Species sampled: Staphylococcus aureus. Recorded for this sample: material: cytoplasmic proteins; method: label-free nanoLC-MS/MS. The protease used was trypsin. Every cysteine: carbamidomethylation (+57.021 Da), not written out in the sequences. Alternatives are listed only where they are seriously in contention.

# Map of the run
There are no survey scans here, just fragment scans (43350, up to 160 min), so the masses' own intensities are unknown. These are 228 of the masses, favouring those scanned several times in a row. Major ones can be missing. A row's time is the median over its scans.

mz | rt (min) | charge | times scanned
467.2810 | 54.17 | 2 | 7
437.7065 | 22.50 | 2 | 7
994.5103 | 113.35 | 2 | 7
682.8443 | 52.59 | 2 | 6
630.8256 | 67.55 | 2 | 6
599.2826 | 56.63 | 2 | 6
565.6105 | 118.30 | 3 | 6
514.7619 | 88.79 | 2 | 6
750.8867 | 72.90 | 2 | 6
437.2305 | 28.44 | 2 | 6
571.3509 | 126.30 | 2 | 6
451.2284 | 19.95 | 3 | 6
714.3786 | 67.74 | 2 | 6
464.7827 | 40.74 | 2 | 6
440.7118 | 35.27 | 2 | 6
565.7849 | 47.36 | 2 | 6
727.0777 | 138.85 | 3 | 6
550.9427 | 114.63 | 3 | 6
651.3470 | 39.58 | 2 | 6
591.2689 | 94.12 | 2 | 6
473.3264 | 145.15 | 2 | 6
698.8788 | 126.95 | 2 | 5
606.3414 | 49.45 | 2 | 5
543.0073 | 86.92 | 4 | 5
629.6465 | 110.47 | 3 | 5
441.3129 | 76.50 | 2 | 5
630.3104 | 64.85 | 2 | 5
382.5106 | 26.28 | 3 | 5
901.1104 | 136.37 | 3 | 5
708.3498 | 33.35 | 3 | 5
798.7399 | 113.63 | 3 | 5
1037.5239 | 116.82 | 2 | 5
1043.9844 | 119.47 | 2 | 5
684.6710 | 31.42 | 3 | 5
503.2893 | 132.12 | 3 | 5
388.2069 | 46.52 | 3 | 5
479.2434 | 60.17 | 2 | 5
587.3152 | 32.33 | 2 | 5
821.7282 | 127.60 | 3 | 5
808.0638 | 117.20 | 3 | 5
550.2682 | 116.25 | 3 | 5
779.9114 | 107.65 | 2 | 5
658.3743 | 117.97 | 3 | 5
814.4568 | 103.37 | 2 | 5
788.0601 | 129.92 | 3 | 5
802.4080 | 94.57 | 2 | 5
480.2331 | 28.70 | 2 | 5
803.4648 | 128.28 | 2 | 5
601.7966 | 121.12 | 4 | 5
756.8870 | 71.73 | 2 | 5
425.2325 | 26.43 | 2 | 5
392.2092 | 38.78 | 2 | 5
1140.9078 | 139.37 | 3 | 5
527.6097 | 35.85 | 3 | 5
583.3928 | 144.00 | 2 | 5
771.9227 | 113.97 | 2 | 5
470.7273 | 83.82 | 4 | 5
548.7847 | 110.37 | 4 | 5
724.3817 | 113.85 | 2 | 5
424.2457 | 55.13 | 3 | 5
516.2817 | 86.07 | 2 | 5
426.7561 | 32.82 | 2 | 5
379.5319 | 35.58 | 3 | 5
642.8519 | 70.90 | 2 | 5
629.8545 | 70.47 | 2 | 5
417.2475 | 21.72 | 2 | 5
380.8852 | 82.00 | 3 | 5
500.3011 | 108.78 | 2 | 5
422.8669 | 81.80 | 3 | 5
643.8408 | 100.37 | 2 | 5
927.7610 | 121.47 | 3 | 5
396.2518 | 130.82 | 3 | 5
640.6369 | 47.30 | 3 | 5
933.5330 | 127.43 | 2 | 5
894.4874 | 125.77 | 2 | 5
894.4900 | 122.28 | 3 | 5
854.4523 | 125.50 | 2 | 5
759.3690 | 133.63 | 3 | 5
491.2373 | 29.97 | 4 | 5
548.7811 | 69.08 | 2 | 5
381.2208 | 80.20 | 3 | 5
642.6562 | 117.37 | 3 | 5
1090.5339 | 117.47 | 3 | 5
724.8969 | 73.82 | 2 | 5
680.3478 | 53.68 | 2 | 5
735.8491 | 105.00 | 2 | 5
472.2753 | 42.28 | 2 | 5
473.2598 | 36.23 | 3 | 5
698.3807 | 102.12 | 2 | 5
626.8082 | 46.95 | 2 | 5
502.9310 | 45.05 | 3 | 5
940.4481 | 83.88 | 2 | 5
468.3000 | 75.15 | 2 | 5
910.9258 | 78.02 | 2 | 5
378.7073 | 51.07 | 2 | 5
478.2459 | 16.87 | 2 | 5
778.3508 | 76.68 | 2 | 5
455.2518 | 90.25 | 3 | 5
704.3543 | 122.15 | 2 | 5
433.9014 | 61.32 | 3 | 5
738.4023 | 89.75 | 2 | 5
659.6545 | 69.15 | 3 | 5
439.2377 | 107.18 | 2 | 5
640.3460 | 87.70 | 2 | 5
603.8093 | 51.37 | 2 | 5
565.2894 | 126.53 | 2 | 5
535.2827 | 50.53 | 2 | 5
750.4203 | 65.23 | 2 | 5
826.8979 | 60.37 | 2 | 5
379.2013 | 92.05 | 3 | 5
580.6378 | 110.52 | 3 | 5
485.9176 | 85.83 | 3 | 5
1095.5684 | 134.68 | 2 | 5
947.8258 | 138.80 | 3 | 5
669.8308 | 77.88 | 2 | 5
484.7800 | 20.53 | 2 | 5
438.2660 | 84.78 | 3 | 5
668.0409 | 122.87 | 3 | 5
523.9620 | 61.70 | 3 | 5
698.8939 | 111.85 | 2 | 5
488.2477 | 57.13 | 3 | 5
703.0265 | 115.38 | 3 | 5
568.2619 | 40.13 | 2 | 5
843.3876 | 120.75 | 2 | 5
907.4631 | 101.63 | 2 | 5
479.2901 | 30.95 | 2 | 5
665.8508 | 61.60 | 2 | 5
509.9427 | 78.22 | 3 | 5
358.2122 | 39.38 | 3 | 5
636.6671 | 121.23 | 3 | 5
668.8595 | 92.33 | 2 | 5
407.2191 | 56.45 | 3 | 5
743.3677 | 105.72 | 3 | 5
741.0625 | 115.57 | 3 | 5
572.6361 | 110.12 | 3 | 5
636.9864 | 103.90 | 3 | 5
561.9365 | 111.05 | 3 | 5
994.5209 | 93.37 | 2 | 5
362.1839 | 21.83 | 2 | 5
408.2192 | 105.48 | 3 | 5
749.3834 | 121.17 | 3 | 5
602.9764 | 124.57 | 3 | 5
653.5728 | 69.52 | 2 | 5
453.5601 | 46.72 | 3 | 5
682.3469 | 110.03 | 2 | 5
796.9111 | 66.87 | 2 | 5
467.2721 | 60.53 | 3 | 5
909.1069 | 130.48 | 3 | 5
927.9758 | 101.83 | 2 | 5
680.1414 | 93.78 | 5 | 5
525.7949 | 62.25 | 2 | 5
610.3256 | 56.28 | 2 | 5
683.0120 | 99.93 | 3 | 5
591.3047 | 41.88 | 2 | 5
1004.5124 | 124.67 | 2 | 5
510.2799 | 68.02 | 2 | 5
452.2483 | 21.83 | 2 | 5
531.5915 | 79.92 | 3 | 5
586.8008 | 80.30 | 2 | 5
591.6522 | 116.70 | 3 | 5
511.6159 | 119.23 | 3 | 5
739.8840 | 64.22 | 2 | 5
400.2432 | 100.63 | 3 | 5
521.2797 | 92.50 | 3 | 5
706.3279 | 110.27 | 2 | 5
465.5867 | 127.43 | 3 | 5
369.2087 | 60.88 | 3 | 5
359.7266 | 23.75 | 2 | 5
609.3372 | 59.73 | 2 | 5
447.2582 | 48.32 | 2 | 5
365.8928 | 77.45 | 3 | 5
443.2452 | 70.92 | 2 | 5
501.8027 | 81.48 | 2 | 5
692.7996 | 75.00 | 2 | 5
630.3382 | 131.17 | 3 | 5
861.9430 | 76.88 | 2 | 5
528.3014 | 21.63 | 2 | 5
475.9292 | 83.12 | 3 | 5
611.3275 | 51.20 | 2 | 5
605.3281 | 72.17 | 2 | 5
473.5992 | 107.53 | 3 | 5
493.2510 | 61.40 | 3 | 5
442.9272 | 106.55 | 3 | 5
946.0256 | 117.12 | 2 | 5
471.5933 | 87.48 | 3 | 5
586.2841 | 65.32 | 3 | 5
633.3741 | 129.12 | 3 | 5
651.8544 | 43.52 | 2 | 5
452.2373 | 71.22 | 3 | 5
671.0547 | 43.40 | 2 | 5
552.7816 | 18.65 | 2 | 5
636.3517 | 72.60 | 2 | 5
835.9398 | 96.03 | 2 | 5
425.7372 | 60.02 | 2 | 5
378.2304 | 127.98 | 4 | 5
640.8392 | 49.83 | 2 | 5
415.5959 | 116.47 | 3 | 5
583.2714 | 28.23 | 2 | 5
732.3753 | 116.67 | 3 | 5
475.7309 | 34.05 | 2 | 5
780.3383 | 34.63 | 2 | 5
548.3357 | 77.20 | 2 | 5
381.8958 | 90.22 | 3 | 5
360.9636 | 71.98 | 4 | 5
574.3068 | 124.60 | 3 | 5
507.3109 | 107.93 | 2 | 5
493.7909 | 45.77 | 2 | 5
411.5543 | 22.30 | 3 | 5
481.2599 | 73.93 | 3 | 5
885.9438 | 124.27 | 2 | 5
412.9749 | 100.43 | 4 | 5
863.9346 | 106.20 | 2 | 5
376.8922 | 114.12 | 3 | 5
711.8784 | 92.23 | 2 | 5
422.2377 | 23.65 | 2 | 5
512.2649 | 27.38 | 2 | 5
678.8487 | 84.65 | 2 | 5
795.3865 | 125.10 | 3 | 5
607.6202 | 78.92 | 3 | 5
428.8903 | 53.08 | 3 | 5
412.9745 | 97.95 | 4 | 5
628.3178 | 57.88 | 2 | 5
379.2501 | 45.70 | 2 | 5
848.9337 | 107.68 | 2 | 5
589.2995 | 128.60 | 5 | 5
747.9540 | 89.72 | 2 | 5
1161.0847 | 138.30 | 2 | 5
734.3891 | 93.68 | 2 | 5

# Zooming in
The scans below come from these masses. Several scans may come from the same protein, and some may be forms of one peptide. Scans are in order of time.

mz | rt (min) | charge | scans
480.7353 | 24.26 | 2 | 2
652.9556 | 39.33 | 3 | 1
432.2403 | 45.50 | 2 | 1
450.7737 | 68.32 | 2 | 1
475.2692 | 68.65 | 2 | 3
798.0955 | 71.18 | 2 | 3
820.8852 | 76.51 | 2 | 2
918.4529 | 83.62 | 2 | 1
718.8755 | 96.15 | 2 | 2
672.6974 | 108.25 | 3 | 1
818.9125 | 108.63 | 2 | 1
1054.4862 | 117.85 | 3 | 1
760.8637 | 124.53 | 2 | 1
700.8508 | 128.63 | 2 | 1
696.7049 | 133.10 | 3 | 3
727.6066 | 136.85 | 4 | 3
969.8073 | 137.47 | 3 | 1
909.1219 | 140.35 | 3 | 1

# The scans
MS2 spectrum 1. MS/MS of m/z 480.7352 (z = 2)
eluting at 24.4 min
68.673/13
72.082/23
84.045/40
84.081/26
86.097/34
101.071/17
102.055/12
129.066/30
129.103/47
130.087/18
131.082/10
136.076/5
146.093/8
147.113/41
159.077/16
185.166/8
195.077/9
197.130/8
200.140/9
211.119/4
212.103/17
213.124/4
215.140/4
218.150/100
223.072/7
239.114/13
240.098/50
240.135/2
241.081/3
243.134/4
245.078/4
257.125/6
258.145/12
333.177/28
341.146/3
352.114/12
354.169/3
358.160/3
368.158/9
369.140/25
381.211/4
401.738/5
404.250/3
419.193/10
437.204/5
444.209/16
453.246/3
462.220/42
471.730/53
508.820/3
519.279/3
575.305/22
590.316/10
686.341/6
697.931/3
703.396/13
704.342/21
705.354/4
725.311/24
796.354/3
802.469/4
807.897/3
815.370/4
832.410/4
Call: QQEIEDAK
Match probability: 99%
Could also be: nothing close
Source protein: Large ribosomal subunit protein bL9 (rplI, P66317)
Annotation: 147.113 -> y1, 218.150 -> y2, 333.177 -> y3, 462.220 -> y4, 575.305 -> y5, 704.342 -> y6, 832.410 -> y7, 257.125 -> b2, 129.103 -> y1-H2O, 130.087 -> y1-NH3, 200.140 -> y2-H2O, 444.209 -> y4-H2O, 686.341 -> y6-H2O, 239.114 -> b2-H2O, 240.098 -> b2-NH3, 368.158 -> b3-H2O, 369.140 -> b3-NH3, 725.311 -> b6-H2O, 796.354 -> b7-H2O, 101.071 -> a1, 471.730 -> prec-H2O 2+, 215.140 -> int. EI-CO, 243.134 -> int. EI, 245.078 -> int. ED, 358.160 -> int. IED, 84.045 -> Imm-E-H2O, 84.081 -> Imm-K-NH3, 86.097 -> Imm-L/I, 102.055 -> Imm-E

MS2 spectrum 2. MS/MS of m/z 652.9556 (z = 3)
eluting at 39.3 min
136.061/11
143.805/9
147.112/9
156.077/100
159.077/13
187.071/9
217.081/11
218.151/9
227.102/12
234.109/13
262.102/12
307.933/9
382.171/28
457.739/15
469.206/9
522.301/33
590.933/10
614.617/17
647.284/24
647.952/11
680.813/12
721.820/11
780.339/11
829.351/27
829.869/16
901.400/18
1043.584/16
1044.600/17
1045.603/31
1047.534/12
Call: none found

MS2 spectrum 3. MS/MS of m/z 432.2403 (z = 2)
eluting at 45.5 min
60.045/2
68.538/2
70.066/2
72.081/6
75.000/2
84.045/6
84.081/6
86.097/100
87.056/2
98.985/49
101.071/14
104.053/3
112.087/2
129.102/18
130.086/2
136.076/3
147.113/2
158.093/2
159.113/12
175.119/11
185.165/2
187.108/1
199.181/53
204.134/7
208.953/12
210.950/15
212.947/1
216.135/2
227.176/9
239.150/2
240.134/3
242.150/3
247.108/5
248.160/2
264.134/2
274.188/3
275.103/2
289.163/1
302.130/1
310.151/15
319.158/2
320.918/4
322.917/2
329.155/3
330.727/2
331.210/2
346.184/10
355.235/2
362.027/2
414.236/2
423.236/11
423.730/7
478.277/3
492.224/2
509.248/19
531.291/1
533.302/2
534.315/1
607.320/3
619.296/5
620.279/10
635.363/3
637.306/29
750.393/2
Call: LIQYGNR
Match probability: 99%
Could also be: nothing close
Source protein: Septation ring formation regulator EzrA (ezrA, P64002)
Annotation: 175.119 -> y1, 289.163 -> y2, 346.184 -> y3, 509.248 -> y4, 637.306 -> y5, 319.158 -> y5 2+, 750.393 -> y6, 227.176 -> b2, 355.235 -> b3, 158.093 -> y1-NH3, 329.155 -> y3-NH3, 492.224 -> y4-NH3, 620.279 -> y5-NH3, 199.181 -> a2, 423.236 -> prec-H2O 2+, 423.730 -> prec-NH3 2+, 242.150 -> int. IQ, 84.045 -> Imm-Q-NH3, 86.097 -> Imm-L/I, 87.056 -> Imm-N, 101.071 -> Imm-Q, 112.087 -> Imm-R-NH3, 136.076 -> Imm-Y

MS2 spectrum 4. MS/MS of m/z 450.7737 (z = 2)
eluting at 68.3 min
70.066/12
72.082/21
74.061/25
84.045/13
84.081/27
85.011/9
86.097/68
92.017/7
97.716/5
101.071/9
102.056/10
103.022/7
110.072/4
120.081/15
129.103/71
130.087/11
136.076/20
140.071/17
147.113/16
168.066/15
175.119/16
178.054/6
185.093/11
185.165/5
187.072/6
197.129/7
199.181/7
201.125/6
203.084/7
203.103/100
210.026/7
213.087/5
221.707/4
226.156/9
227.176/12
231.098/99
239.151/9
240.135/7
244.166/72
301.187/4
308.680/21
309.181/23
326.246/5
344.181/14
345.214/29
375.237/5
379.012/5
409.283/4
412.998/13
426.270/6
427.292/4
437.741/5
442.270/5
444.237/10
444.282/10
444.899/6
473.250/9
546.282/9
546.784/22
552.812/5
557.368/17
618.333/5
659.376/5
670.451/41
Call: TELLVTPK
Match probability: 99%
Could also be: nothing close
Source protein: Putative hydrolase (yrrN, A0A0U1MM88)
Annotation: 147.113 -> y1, 244.166 -> y2, 345.214 -> y3, 444.282 -> y4, 557.368 -> y5, 670.451 -> y6, 231.098 -> b2, 344.181 -> b3, 129.103 -> y1-H2O, 130.087 -> y1-NH3, 226.156 -> y2-H2O, 426.270 -> y4-H2O, 213.087 -> b2-H2O, 74.061 -> a1, 203.103 -> a2, 199.181 -> int. LL-CO, 201.125 -> int. VT, 227.176 -> int. LL, 326.246 -> int. LLV, 427.292 -> int. LLVT, 70.066 -> Imm-P, 72.082 -> Imm-V, 84.045 -> Imm-E-H2O, 84.081 -> Imm-K-NH3, 86.097 -> Imm-L/I, 102.056 -> Imm-E

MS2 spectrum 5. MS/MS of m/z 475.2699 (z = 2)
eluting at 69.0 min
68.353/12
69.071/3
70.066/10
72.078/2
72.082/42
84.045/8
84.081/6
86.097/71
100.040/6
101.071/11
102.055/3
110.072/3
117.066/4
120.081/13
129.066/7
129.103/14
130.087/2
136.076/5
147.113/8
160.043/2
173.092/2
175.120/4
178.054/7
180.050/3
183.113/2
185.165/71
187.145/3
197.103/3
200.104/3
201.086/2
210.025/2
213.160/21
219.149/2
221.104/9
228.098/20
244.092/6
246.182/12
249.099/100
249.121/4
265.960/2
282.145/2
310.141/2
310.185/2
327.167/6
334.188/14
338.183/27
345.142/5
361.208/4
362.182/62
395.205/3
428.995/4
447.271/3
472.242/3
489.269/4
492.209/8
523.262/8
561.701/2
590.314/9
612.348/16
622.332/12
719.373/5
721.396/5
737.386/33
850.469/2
Call: VIFTQDVK
Match probability: 99%
Could also be: nothing close
Source protein: Large ribosomal subunit protein bL9 (rplI, P66317)
Annotation: 147.113 -> y1, 246.182 -> y2, 361.208 -> y3, 489.269 -> y4, 590.314 -> y5, 737.386 -> y6, 850.469 -> y7, 213.160 -> b2, 129.103 -> y1-H2O, 130.087 -> y1-NH3, 472.242 -> y4-NH3, 719.373 -> y6-H2O, 185.165 -> a2, 345.142 -> int. TQD, 492.209 -> int. FTQD, 72.082 -> Imm-V, 84.045 -> Imm-Q-NH3, 84.081 -> Imm-K-NH3, 86.097 -> Imm-L/I, 101.071 -> Imm-Q, 120.081 -> Imm-F

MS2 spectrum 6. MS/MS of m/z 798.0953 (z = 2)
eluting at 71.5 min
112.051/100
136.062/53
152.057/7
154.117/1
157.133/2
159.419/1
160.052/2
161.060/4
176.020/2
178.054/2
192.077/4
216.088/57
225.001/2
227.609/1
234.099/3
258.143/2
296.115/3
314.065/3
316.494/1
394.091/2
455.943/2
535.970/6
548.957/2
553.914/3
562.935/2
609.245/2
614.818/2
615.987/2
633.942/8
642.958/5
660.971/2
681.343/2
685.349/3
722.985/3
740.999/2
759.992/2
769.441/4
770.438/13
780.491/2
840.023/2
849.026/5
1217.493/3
Call: unknown

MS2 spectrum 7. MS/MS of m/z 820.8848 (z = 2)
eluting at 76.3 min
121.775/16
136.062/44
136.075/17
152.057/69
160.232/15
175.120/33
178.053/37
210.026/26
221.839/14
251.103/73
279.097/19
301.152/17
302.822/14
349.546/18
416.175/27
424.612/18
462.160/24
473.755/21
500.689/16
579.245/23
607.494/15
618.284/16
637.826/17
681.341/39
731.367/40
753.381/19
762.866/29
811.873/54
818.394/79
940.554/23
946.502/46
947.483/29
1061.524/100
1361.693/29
Call: DYSNVDKSLNEAER isolated at M+1
Match probability: 99%
Could also be: nothing close
Source protein: Septation ring formation regulator EzrA (ezrA, P64002)
Annotation: 175.120 -> y1, 618.284 -> y5, 731.367 -> y6, 818.394 -> y7, 946.502 -> y8, 473.755 -> y8 2+, 1061.524 -> y9, 637.826 -> y11 2+, 1361.693 -> y12, 681.341 -> y12 2+, 762.866 -> y13 2+, 279.097 -> b2, 579.245 -> b5, 462.160 -> b4-H2O, 251.103 -> a2, 811.873 -> prec-NH3 2+, 301.152 -> int. SNV, 136.075 -> Imm-Y

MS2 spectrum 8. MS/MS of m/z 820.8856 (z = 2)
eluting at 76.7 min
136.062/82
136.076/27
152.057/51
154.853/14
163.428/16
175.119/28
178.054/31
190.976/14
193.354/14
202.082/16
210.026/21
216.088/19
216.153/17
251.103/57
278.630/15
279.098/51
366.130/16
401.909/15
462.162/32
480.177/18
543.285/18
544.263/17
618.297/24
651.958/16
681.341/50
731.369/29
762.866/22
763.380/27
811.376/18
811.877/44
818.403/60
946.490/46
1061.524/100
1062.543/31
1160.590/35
Call: DYSNVDKSLNEAER isolated at M+1
Match probability: 99%
Could also be: nothing close
Source protein: Septation ring formation regulator EzrA (ezrA, P64002)
Annotation: 175.119 -> y1, 731.369 -> y6, 818.403 -> y7, 946.490 -> y8, 1061.524 -> y9, 1160.590 -> y10, 681.341 -> y12 2+, 762.866 -> y13 2+, 279.098 -> b2, 366.130 -> b3, 480.177 -> b4, 462.162 -> b4-H2O, 251.103 -> a2, 811.376 -> prec-H2O 2+, 811.877 -> prec-NH3 2+, 202.082 -> int. SN, 136.076 -> Imm-Y

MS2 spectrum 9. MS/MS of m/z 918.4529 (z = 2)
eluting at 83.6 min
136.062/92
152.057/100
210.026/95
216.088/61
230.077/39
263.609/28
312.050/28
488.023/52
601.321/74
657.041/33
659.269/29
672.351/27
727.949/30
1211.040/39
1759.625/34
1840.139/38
Call: DNVESTNKYLAPVEEK
Match probability: 60%
Could also be: nothing close
Source protein: Septation ring formation regulator EzrA (ezrA, P64002), if the peptide is right
Annotation: 601.321 -> y5, 672.351 -> y6, 230.077 -> b2

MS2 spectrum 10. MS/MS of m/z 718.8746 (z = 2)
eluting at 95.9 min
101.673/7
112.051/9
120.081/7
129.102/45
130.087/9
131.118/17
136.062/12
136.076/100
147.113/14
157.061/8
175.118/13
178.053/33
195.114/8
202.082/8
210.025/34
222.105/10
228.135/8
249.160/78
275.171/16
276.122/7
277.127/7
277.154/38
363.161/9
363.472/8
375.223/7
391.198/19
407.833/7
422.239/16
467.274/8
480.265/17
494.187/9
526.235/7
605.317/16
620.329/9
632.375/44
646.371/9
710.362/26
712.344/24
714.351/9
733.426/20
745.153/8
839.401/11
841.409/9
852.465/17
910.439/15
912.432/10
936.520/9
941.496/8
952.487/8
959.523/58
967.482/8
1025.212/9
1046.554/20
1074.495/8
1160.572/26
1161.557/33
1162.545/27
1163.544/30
Call: YLNSPETPIFQK
Match probability: 99%
Could also be: nothing close
Source protein: DNA primase (dnaG, O05338)
Annotation: 147.113 -> y1, 275.171 -> y2, 422.239 -> y3, 632.375 -> y5, 733.426 -> y6, 959.523 -> y8, 480.265 -> y8 2+, 1046.554 -> y9, 277.154 -> b2, 391.198 -> b3, 129.102 -> y1-H2O, 130.087 -> y1-NH3, 941.496 -> y8-H2O, 249.160 -> a2, 710.362 -> prec-NH3 2+, 202.082 -> int. NS, 228.135 -> int. LN, 120.081 -> Imm-F, 136.076 -> Imm-Y

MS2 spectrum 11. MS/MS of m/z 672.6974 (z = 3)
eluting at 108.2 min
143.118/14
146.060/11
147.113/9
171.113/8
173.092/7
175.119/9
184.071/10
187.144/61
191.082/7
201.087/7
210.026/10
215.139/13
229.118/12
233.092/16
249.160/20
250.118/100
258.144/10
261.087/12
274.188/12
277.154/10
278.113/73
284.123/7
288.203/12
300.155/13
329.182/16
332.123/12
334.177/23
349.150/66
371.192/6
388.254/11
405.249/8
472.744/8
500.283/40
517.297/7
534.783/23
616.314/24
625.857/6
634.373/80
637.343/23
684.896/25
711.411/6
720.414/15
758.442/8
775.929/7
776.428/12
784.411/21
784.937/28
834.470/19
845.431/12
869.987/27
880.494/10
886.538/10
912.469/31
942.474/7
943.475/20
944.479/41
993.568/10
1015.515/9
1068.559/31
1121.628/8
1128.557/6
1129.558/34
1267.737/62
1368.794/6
Call: NYAVEATPGNLKQLELQK
Match probability: 99%
Could also be: nothing close
Source protein: Large ribosomal subunit protein bL9 (rplI, P66317)
Annotation: 147.113 -> y1, 388.254 -> y3, 517.297 -> y4, 758.442 -> y6, 886.538 -> y7, 1267.737 -> y11, 634.373 -> y11 2+, 1368.794 -> y12, 684.896 -> y12 2+, 720.414 -> y13 2+, 784.937 -> y14 2+, 834.470 -> y15 2+, 869.987 -> y16 2+, 278.113 -> b2, 349.150 -> b3, 258.144 -> y2-NH3, 625.857 -> y11-NH3 2+, 711.411 -> y13-H2O 2+, 775.929 -> y14-H2O 2+, 776.428 -> y14-NH3 2+, 261.087 -> b2-NH3, 332.123 -> b3-NH3, 250.118 -> a2, 143.118 -> int. AV-CO, 171.113 -> int. AV, 173.092 -> int. AT, 201.087 -> int. EA, 229.118 -> int. VE, 300.155 -> int. AVE, 334.177 -> int. YAV, 371.192 -> int. QLE

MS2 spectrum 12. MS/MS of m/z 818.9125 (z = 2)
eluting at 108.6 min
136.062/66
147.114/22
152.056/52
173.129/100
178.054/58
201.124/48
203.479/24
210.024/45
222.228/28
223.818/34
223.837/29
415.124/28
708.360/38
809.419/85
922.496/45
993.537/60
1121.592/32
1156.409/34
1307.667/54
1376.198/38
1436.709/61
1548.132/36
Call: TVEGEQALTYLQER
Match probability: 99%
Could also be: nothing close
Source protein: DNA primase (dnaG, O05338)
Annotation: 708.360 -> y5, 809.419 -> y6, 922.496 -> y7, 993.537 -> y8, 1121.592 -> y9, 1307.667 -> y11, 1436.709 -> y12, 201.124 -> b2, 173.129 -> a2

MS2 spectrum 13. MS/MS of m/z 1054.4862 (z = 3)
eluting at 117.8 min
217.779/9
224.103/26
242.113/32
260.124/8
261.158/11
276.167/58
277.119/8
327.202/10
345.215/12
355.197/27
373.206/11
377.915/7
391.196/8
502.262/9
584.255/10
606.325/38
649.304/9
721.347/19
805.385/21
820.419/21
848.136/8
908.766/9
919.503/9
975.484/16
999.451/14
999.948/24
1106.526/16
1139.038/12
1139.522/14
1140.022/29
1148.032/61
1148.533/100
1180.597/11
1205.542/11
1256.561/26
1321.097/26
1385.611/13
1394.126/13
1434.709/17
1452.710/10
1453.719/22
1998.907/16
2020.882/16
Call: no reliable match
Some peaks fit a peptide that may have been co-isolated: ATSLFETDPSISNNDDSGQFNVVDSKDTR, 3+, precursor 1053.82. Ions: 260.124 -> b3, 276.167 -> y2, 373.206 -> b4, 391.196 -> y3, 606.325 -> y5, 721.347 -> y6, 820.419 -> y7, 1180.597 -> y10, 1452.710 -> y13

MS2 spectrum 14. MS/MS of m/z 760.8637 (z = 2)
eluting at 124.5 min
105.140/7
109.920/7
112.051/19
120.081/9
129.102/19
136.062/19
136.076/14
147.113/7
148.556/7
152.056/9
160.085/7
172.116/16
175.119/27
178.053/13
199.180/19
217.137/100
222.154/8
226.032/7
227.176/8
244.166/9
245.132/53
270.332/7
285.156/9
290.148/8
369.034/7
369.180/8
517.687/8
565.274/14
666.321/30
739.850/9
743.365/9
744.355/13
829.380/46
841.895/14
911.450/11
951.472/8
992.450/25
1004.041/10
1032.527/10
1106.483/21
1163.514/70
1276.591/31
Call: MLLGNYYTFQDR
Match probability: 99%
Could also be: nothing close
Source protein: Putative hydrolase (yrrN, A0A0U1MM88)
Annotation: 175.119 -> y1, 290.148 -> y2, 565.274 -> y4, 666.321 -> y5, 829.380 -> y6, 992.450 -> y7, 1106.483 -> y8, 1163.514 -> y9, 1276.591 -> y10, 245.132 -> b2, 217.137 -> a2, 199.180 -> int. LL-CO, 227.176 -> int. LL, 285.156 -> int. LGN, 120.081 -> Imm-F, 136.076 -> Imm-Y

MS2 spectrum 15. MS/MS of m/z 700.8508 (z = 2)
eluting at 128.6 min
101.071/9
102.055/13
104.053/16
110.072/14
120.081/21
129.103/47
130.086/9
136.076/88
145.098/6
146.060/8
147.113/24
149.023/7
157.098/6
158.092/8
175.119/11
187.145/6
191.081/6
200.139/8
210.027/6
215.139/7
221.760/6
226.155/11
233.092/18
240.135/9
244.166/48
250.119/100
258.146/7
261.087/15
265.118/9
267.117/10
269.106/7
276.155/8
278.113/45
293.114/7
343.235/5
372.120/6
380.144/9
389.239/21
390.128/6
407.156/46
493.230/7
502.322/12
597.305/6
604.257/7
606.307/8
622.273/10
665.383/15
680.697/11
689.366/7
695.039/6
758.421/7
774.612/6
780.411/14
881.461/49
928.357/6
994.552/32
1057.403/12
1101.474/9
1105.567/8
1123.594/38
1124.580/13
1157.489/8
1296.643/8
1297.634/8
Call: NYEITDYLLEK
Match probability: 99%
Could also be: nothing close
Source protein: Lipid II isoglutaminyl synthase (glutamine-hydrolyzing) subunit GatD (gatD, A0A0H3JN63)
Annotation: 147.113 -> y1, 276.155 -> y2, 389.239 -> y3, 502.322 -> y4, 665.383 -> y5, 780.411 -> y6, 881.461 -> y7, 994.552 -> y8, 1123.594 -> y9, 278.113 -> b2, 407.156 -> b3, 129.103 -> y1-H2O, 130.086 -> y1-NH3, 258.146 -> y2-H2O, 261.087 -> b2-NH3, 390.128 -> b3-NH3, 604.257 -> b5-NH3, 250.119 -> a2, 187.145 -> int. IT-CO, 215.139 -> int. IT, 265.118 -> int. YE-CO, 293.114 -> int. YE, 380.144 -> int. TDY, 493.230 -> int. ITDY, 102.055 -> Imm-E, 136.076 -> Imm-Y

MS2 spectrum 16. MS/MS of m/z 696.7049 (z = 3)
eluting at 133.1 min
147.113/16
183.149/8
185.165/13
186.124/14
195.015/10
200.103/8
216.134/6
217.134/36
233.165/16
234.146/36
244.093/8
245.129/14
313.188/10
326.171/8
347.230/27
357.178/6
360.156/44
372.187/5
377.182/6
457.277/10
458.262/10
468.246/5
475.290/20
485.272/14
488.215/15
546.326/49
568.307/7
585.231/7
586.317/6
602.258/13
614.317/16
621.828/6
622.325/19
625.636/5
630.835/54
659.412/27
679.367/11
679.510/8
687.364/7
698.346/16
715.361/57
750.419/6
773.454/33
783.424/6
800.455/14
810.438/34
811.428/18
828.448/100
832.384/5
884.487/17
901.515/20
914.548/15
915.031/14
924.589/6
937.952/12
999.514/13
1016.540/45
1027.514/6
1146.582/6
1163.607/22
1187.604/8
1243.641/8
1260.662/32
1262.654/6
Call: KNEIETLPFDQNLAQLSK
Match probability: 99%
Could also be: nothing close
Source protein: Septation ring formation regulator EzrA (ezrA, P64002)
Annotation: 147.113 -> y1, 234.146 -> y2, 347.230 -> y3, 475.290 -> y4, 546.326 -> y5, 659.412 -> y6, 773.454 -> y7, 901.515 -> y8, 1016.540 -> y9, 1163.607 -> y10, 1260.662 -> y11, 630.835 -> y11 2+, 372.187 -> b3, 485.272 -> b4, 614.317 -> b5, 715.361 -> b6, 828.448 -> b7, 1187.604 -> b10, 216.134 -> y2-H2O, 457.277 -> y4-H2O, 458.262 -> y4-NH3, 884.487 -> y8-NH3, 999.514 -> y9-NH3, 1146.582 -> y10-NH3, 1243.641 -> y11-NH3, 621.828 -> y11-H2O 2+, 622.325 -> y11-NH3 2+, 468.246 -> b4-NH3, 810.438 -> b7-H2O, 811.428 -> b7-NH3, 586.317 -> a5, 800.455 -> a7, 200.103 -> int. AQ, 217.134 -> int. PF-CO, 244.093 -> int. NE, 245.129 -> int. PF, 313.188 -> int. LAQ, 357.178 -> int. NEI, 360.156 -> int. PFD, 488.215 -> int. PFDQ, 602.258 -> int. PFDQN

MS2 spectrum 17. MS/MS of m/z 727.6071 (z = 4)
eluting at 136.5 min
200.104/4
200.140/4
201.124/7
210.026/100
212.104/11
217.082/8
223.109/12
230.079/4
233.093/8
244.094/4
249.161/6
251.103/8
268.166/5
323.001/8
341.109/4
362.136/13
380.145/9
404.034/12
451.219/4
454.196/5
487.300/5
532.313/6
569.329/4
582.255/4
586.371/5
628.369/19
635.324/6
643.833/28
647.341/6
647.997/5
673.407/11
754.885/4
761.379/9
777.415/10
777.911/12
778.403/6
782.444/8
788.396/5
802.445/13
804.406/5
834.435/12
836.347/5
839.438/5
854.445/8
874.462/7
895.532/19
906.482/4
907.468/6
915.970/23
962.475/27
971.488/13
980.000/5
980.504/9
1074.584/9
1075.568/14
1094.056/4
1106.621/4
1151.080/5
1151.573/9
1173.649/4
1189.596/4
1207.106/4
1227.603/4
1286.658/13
Call: YSEVQDNLQYLEDHVTVINDKQEK
Match probability: 99%
Could also be: nothing close
Source protein: Septation ring formation regulator EzrA (ezrA, P64002)
Annotation: 532.313 -> y4, 647.341 -> y5, 761.379 -> y6, 874.462 -> y7, 1074.584 -> y9, 1173.649 -> y10, 834.435 -> y14 2+, 915.970 -> y15 2+, 980.000 -> y16 2+, 1151.080 -> y19 2+, 251.103 -> b2, 380.145 -> b3, 836.347 -> b7, 907.468 -> y15-NH3 2+, 971.488 -> y16-NH3 2+, 233.093 -> b2-H2O, 362.136 -> b3-H2O, 223.109 -> a2, 980.504 -> y16 2+ 13C, 1151.573 -> y19 2+ 13C

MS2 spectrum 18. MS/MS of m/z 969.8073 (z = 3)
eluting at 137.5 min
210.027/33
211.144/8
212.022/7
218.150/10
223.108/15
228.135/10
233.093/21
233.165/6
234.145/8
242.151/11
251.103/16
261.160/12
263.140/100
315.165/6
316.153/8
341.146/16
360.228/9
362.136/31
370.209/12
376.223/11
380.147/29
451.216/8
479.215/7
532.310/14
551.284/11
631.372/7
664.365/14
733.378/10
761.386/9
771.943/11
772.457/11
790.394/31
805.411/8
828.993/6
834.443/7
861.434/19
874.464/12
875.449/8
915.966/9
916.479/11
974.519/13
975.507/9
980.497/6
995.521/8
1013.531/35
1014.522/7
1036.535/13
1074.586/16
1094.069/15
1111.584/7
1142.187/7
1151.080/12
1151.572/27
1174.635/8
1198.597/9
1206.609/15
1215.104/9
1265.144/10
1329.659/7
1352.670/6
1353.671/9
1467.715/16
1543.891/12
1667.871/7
The same neutral mass as scan 17, in a different charge state. The peaks in common include scan 17's b3, y4, y6, y7, y9, y14 2+, y15 2+ and y19 2+.
Call: YSEVQDNLQYLEDHVTVINDKQEK
Match probability: 90%
Could also be: nothing close
Source protein: Septation ring formation regulator EzrA (ezrA, P64002)
Annotation: 532.310 -> y4, 761.386 -> y6, 874.464 -> y7, 1074.586 -> y9, 1667.871 -> y14, 834.443 -> y14 2+, 915.966 -> y15 2+, 1036.535 -> y17 2+, 1151.080 -> y19 2+, 1215.104 -> y20 2+, 251.103 -> b2, 380.147 -> b3, 479.215 -> b4, 315.165 -> y5-H2O 2+, 233.093 -> b2-H2O, 362.136 -> b3-H2O, 223.108 -> a2, 451.216 -> a4, 316.153 -> int. SEV, 1151.572 -> y19 2+ 13C

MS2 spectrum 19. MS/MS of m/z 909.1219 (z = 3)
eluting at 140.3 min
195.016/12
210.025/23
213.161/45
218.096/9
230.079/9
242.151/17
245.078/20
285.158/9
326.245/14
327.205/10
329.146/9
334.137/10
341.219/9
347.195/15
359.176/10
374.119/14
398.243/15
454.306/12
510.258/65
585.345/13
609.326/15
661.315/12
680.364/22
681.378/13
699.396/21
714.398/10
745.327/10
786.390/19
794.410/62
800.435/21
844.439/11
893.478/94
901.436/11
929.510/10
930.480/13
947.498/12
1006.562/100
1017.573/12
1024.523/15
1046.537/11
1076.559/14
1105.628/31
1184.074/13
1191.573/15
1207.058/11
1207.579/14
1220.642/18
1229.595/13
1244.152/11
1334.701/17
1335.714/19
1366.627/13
Call: IVIQMNTFEDEANDVLVNAVYAEK
Match probability: 99%
Could also be: nothing close
Source protein: Septation ring formation regulator EzrA (ezrA, P64002)
Annotation: 347.195 -> y3, 510.258 -> y4, 609.326 -> y5, 680.364 -> y6, 794.410 -> y7, 893.478 -> y8, 1006.562 -> y9, 1105.628 -> y10, 1334.701 -> y12, 213.161 -> b2, 326.245 -> b3, 454.306 -> b4, 585.345 -> b5, 699.396 -> b6, 800.435 -> b7, 947.498 -> b8, 1076.559 -> b9, 1191.573 -> b10, 681.378 -> b6-H2O, 930.480 -> b8-NH3, 230.079 -> int. ND, 242.151 -> int. IQ, 245.078 -> int. ED, 285.158 -> int. VNA, 327.205 -> int. LVN, 329.146 -> int. NDV, 341.219 -> int. VIQ, 374.119 -> int. EDE, 398.243 -> int. LVNA, 1335.714 -> y12 13C

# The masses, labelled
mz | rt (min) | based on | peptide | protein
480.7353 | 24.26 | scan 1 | QQEIEDAK | rplI
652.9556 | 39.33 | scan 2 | unknown | -
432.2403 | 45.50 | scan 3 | LIQYGNR | ezrA
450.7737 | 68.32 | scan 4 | TELLVTPK | yrrN
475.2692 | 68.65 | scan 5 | VIFTQDVK | rplI
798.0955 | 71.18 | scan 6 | unknown | -
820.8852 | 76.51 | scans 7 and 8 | DYSNVDKSLNEAER isolated at M+1 | ezrA
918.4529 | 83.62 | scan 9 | DNVESTNKYLAPVEEK (uncertain) | ezrA, if the peptide is right
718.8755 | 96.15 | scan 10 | YLNSPETPIFQK | dnaG
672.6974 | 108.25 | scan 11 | NYAVEATPGNLKQLELQK | rplI
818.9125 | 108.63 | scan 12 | TVEGEQALTYLQER | dnaG
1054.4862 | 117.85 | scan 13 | unknown | -
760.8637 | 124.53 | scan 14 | MLLGNYYTFQDR | yrrN
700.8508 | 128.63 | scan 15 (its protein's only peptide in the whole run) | NYEITDYLLEK | gatD (rests on one peptide)
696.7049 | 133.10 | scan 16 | KNEIETLPFDQNLAQLSK | ezrA
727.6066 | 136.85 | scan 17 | YSEVQDNLQYLEDHVTVINDKQEK | ezrA
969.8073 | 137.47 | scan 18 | YSEVQDNLQYLEDHVTVINDKQEK | ezrA
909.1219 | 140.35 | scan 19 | IVIQMNTFEDEANDVLVNAVYAEK | ezrA

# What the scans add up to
- Scans 1, 5 and 11: 3 peptides of Large ribosomal subunit protein bL9 (rplI, P66317). These scans cover residues 3-10, 34-51 and 59-66 of its 148 residues.
- Scans 3, 7, 8, 16, 17, 18 and 19: 5 peptides of Septation ring formation regulator EzrA (ezrA, P64002). These scans cover residues 38-55, 378-401, 481-511 and 515-528 of its 564 residues. Scan 9 may belong here too.
- Scans 4 and 14: 2 peptides of Putative hydrolase (yrrN, A0A0U1MM88). These scans cover residues 4-11 and 175-186 of its 309 residues.
- Scans 10 and 12: 2 peptides of DNA primase (dnaG, O05338). These scans cover residues 133-146 and 231-242 of its 605 residues.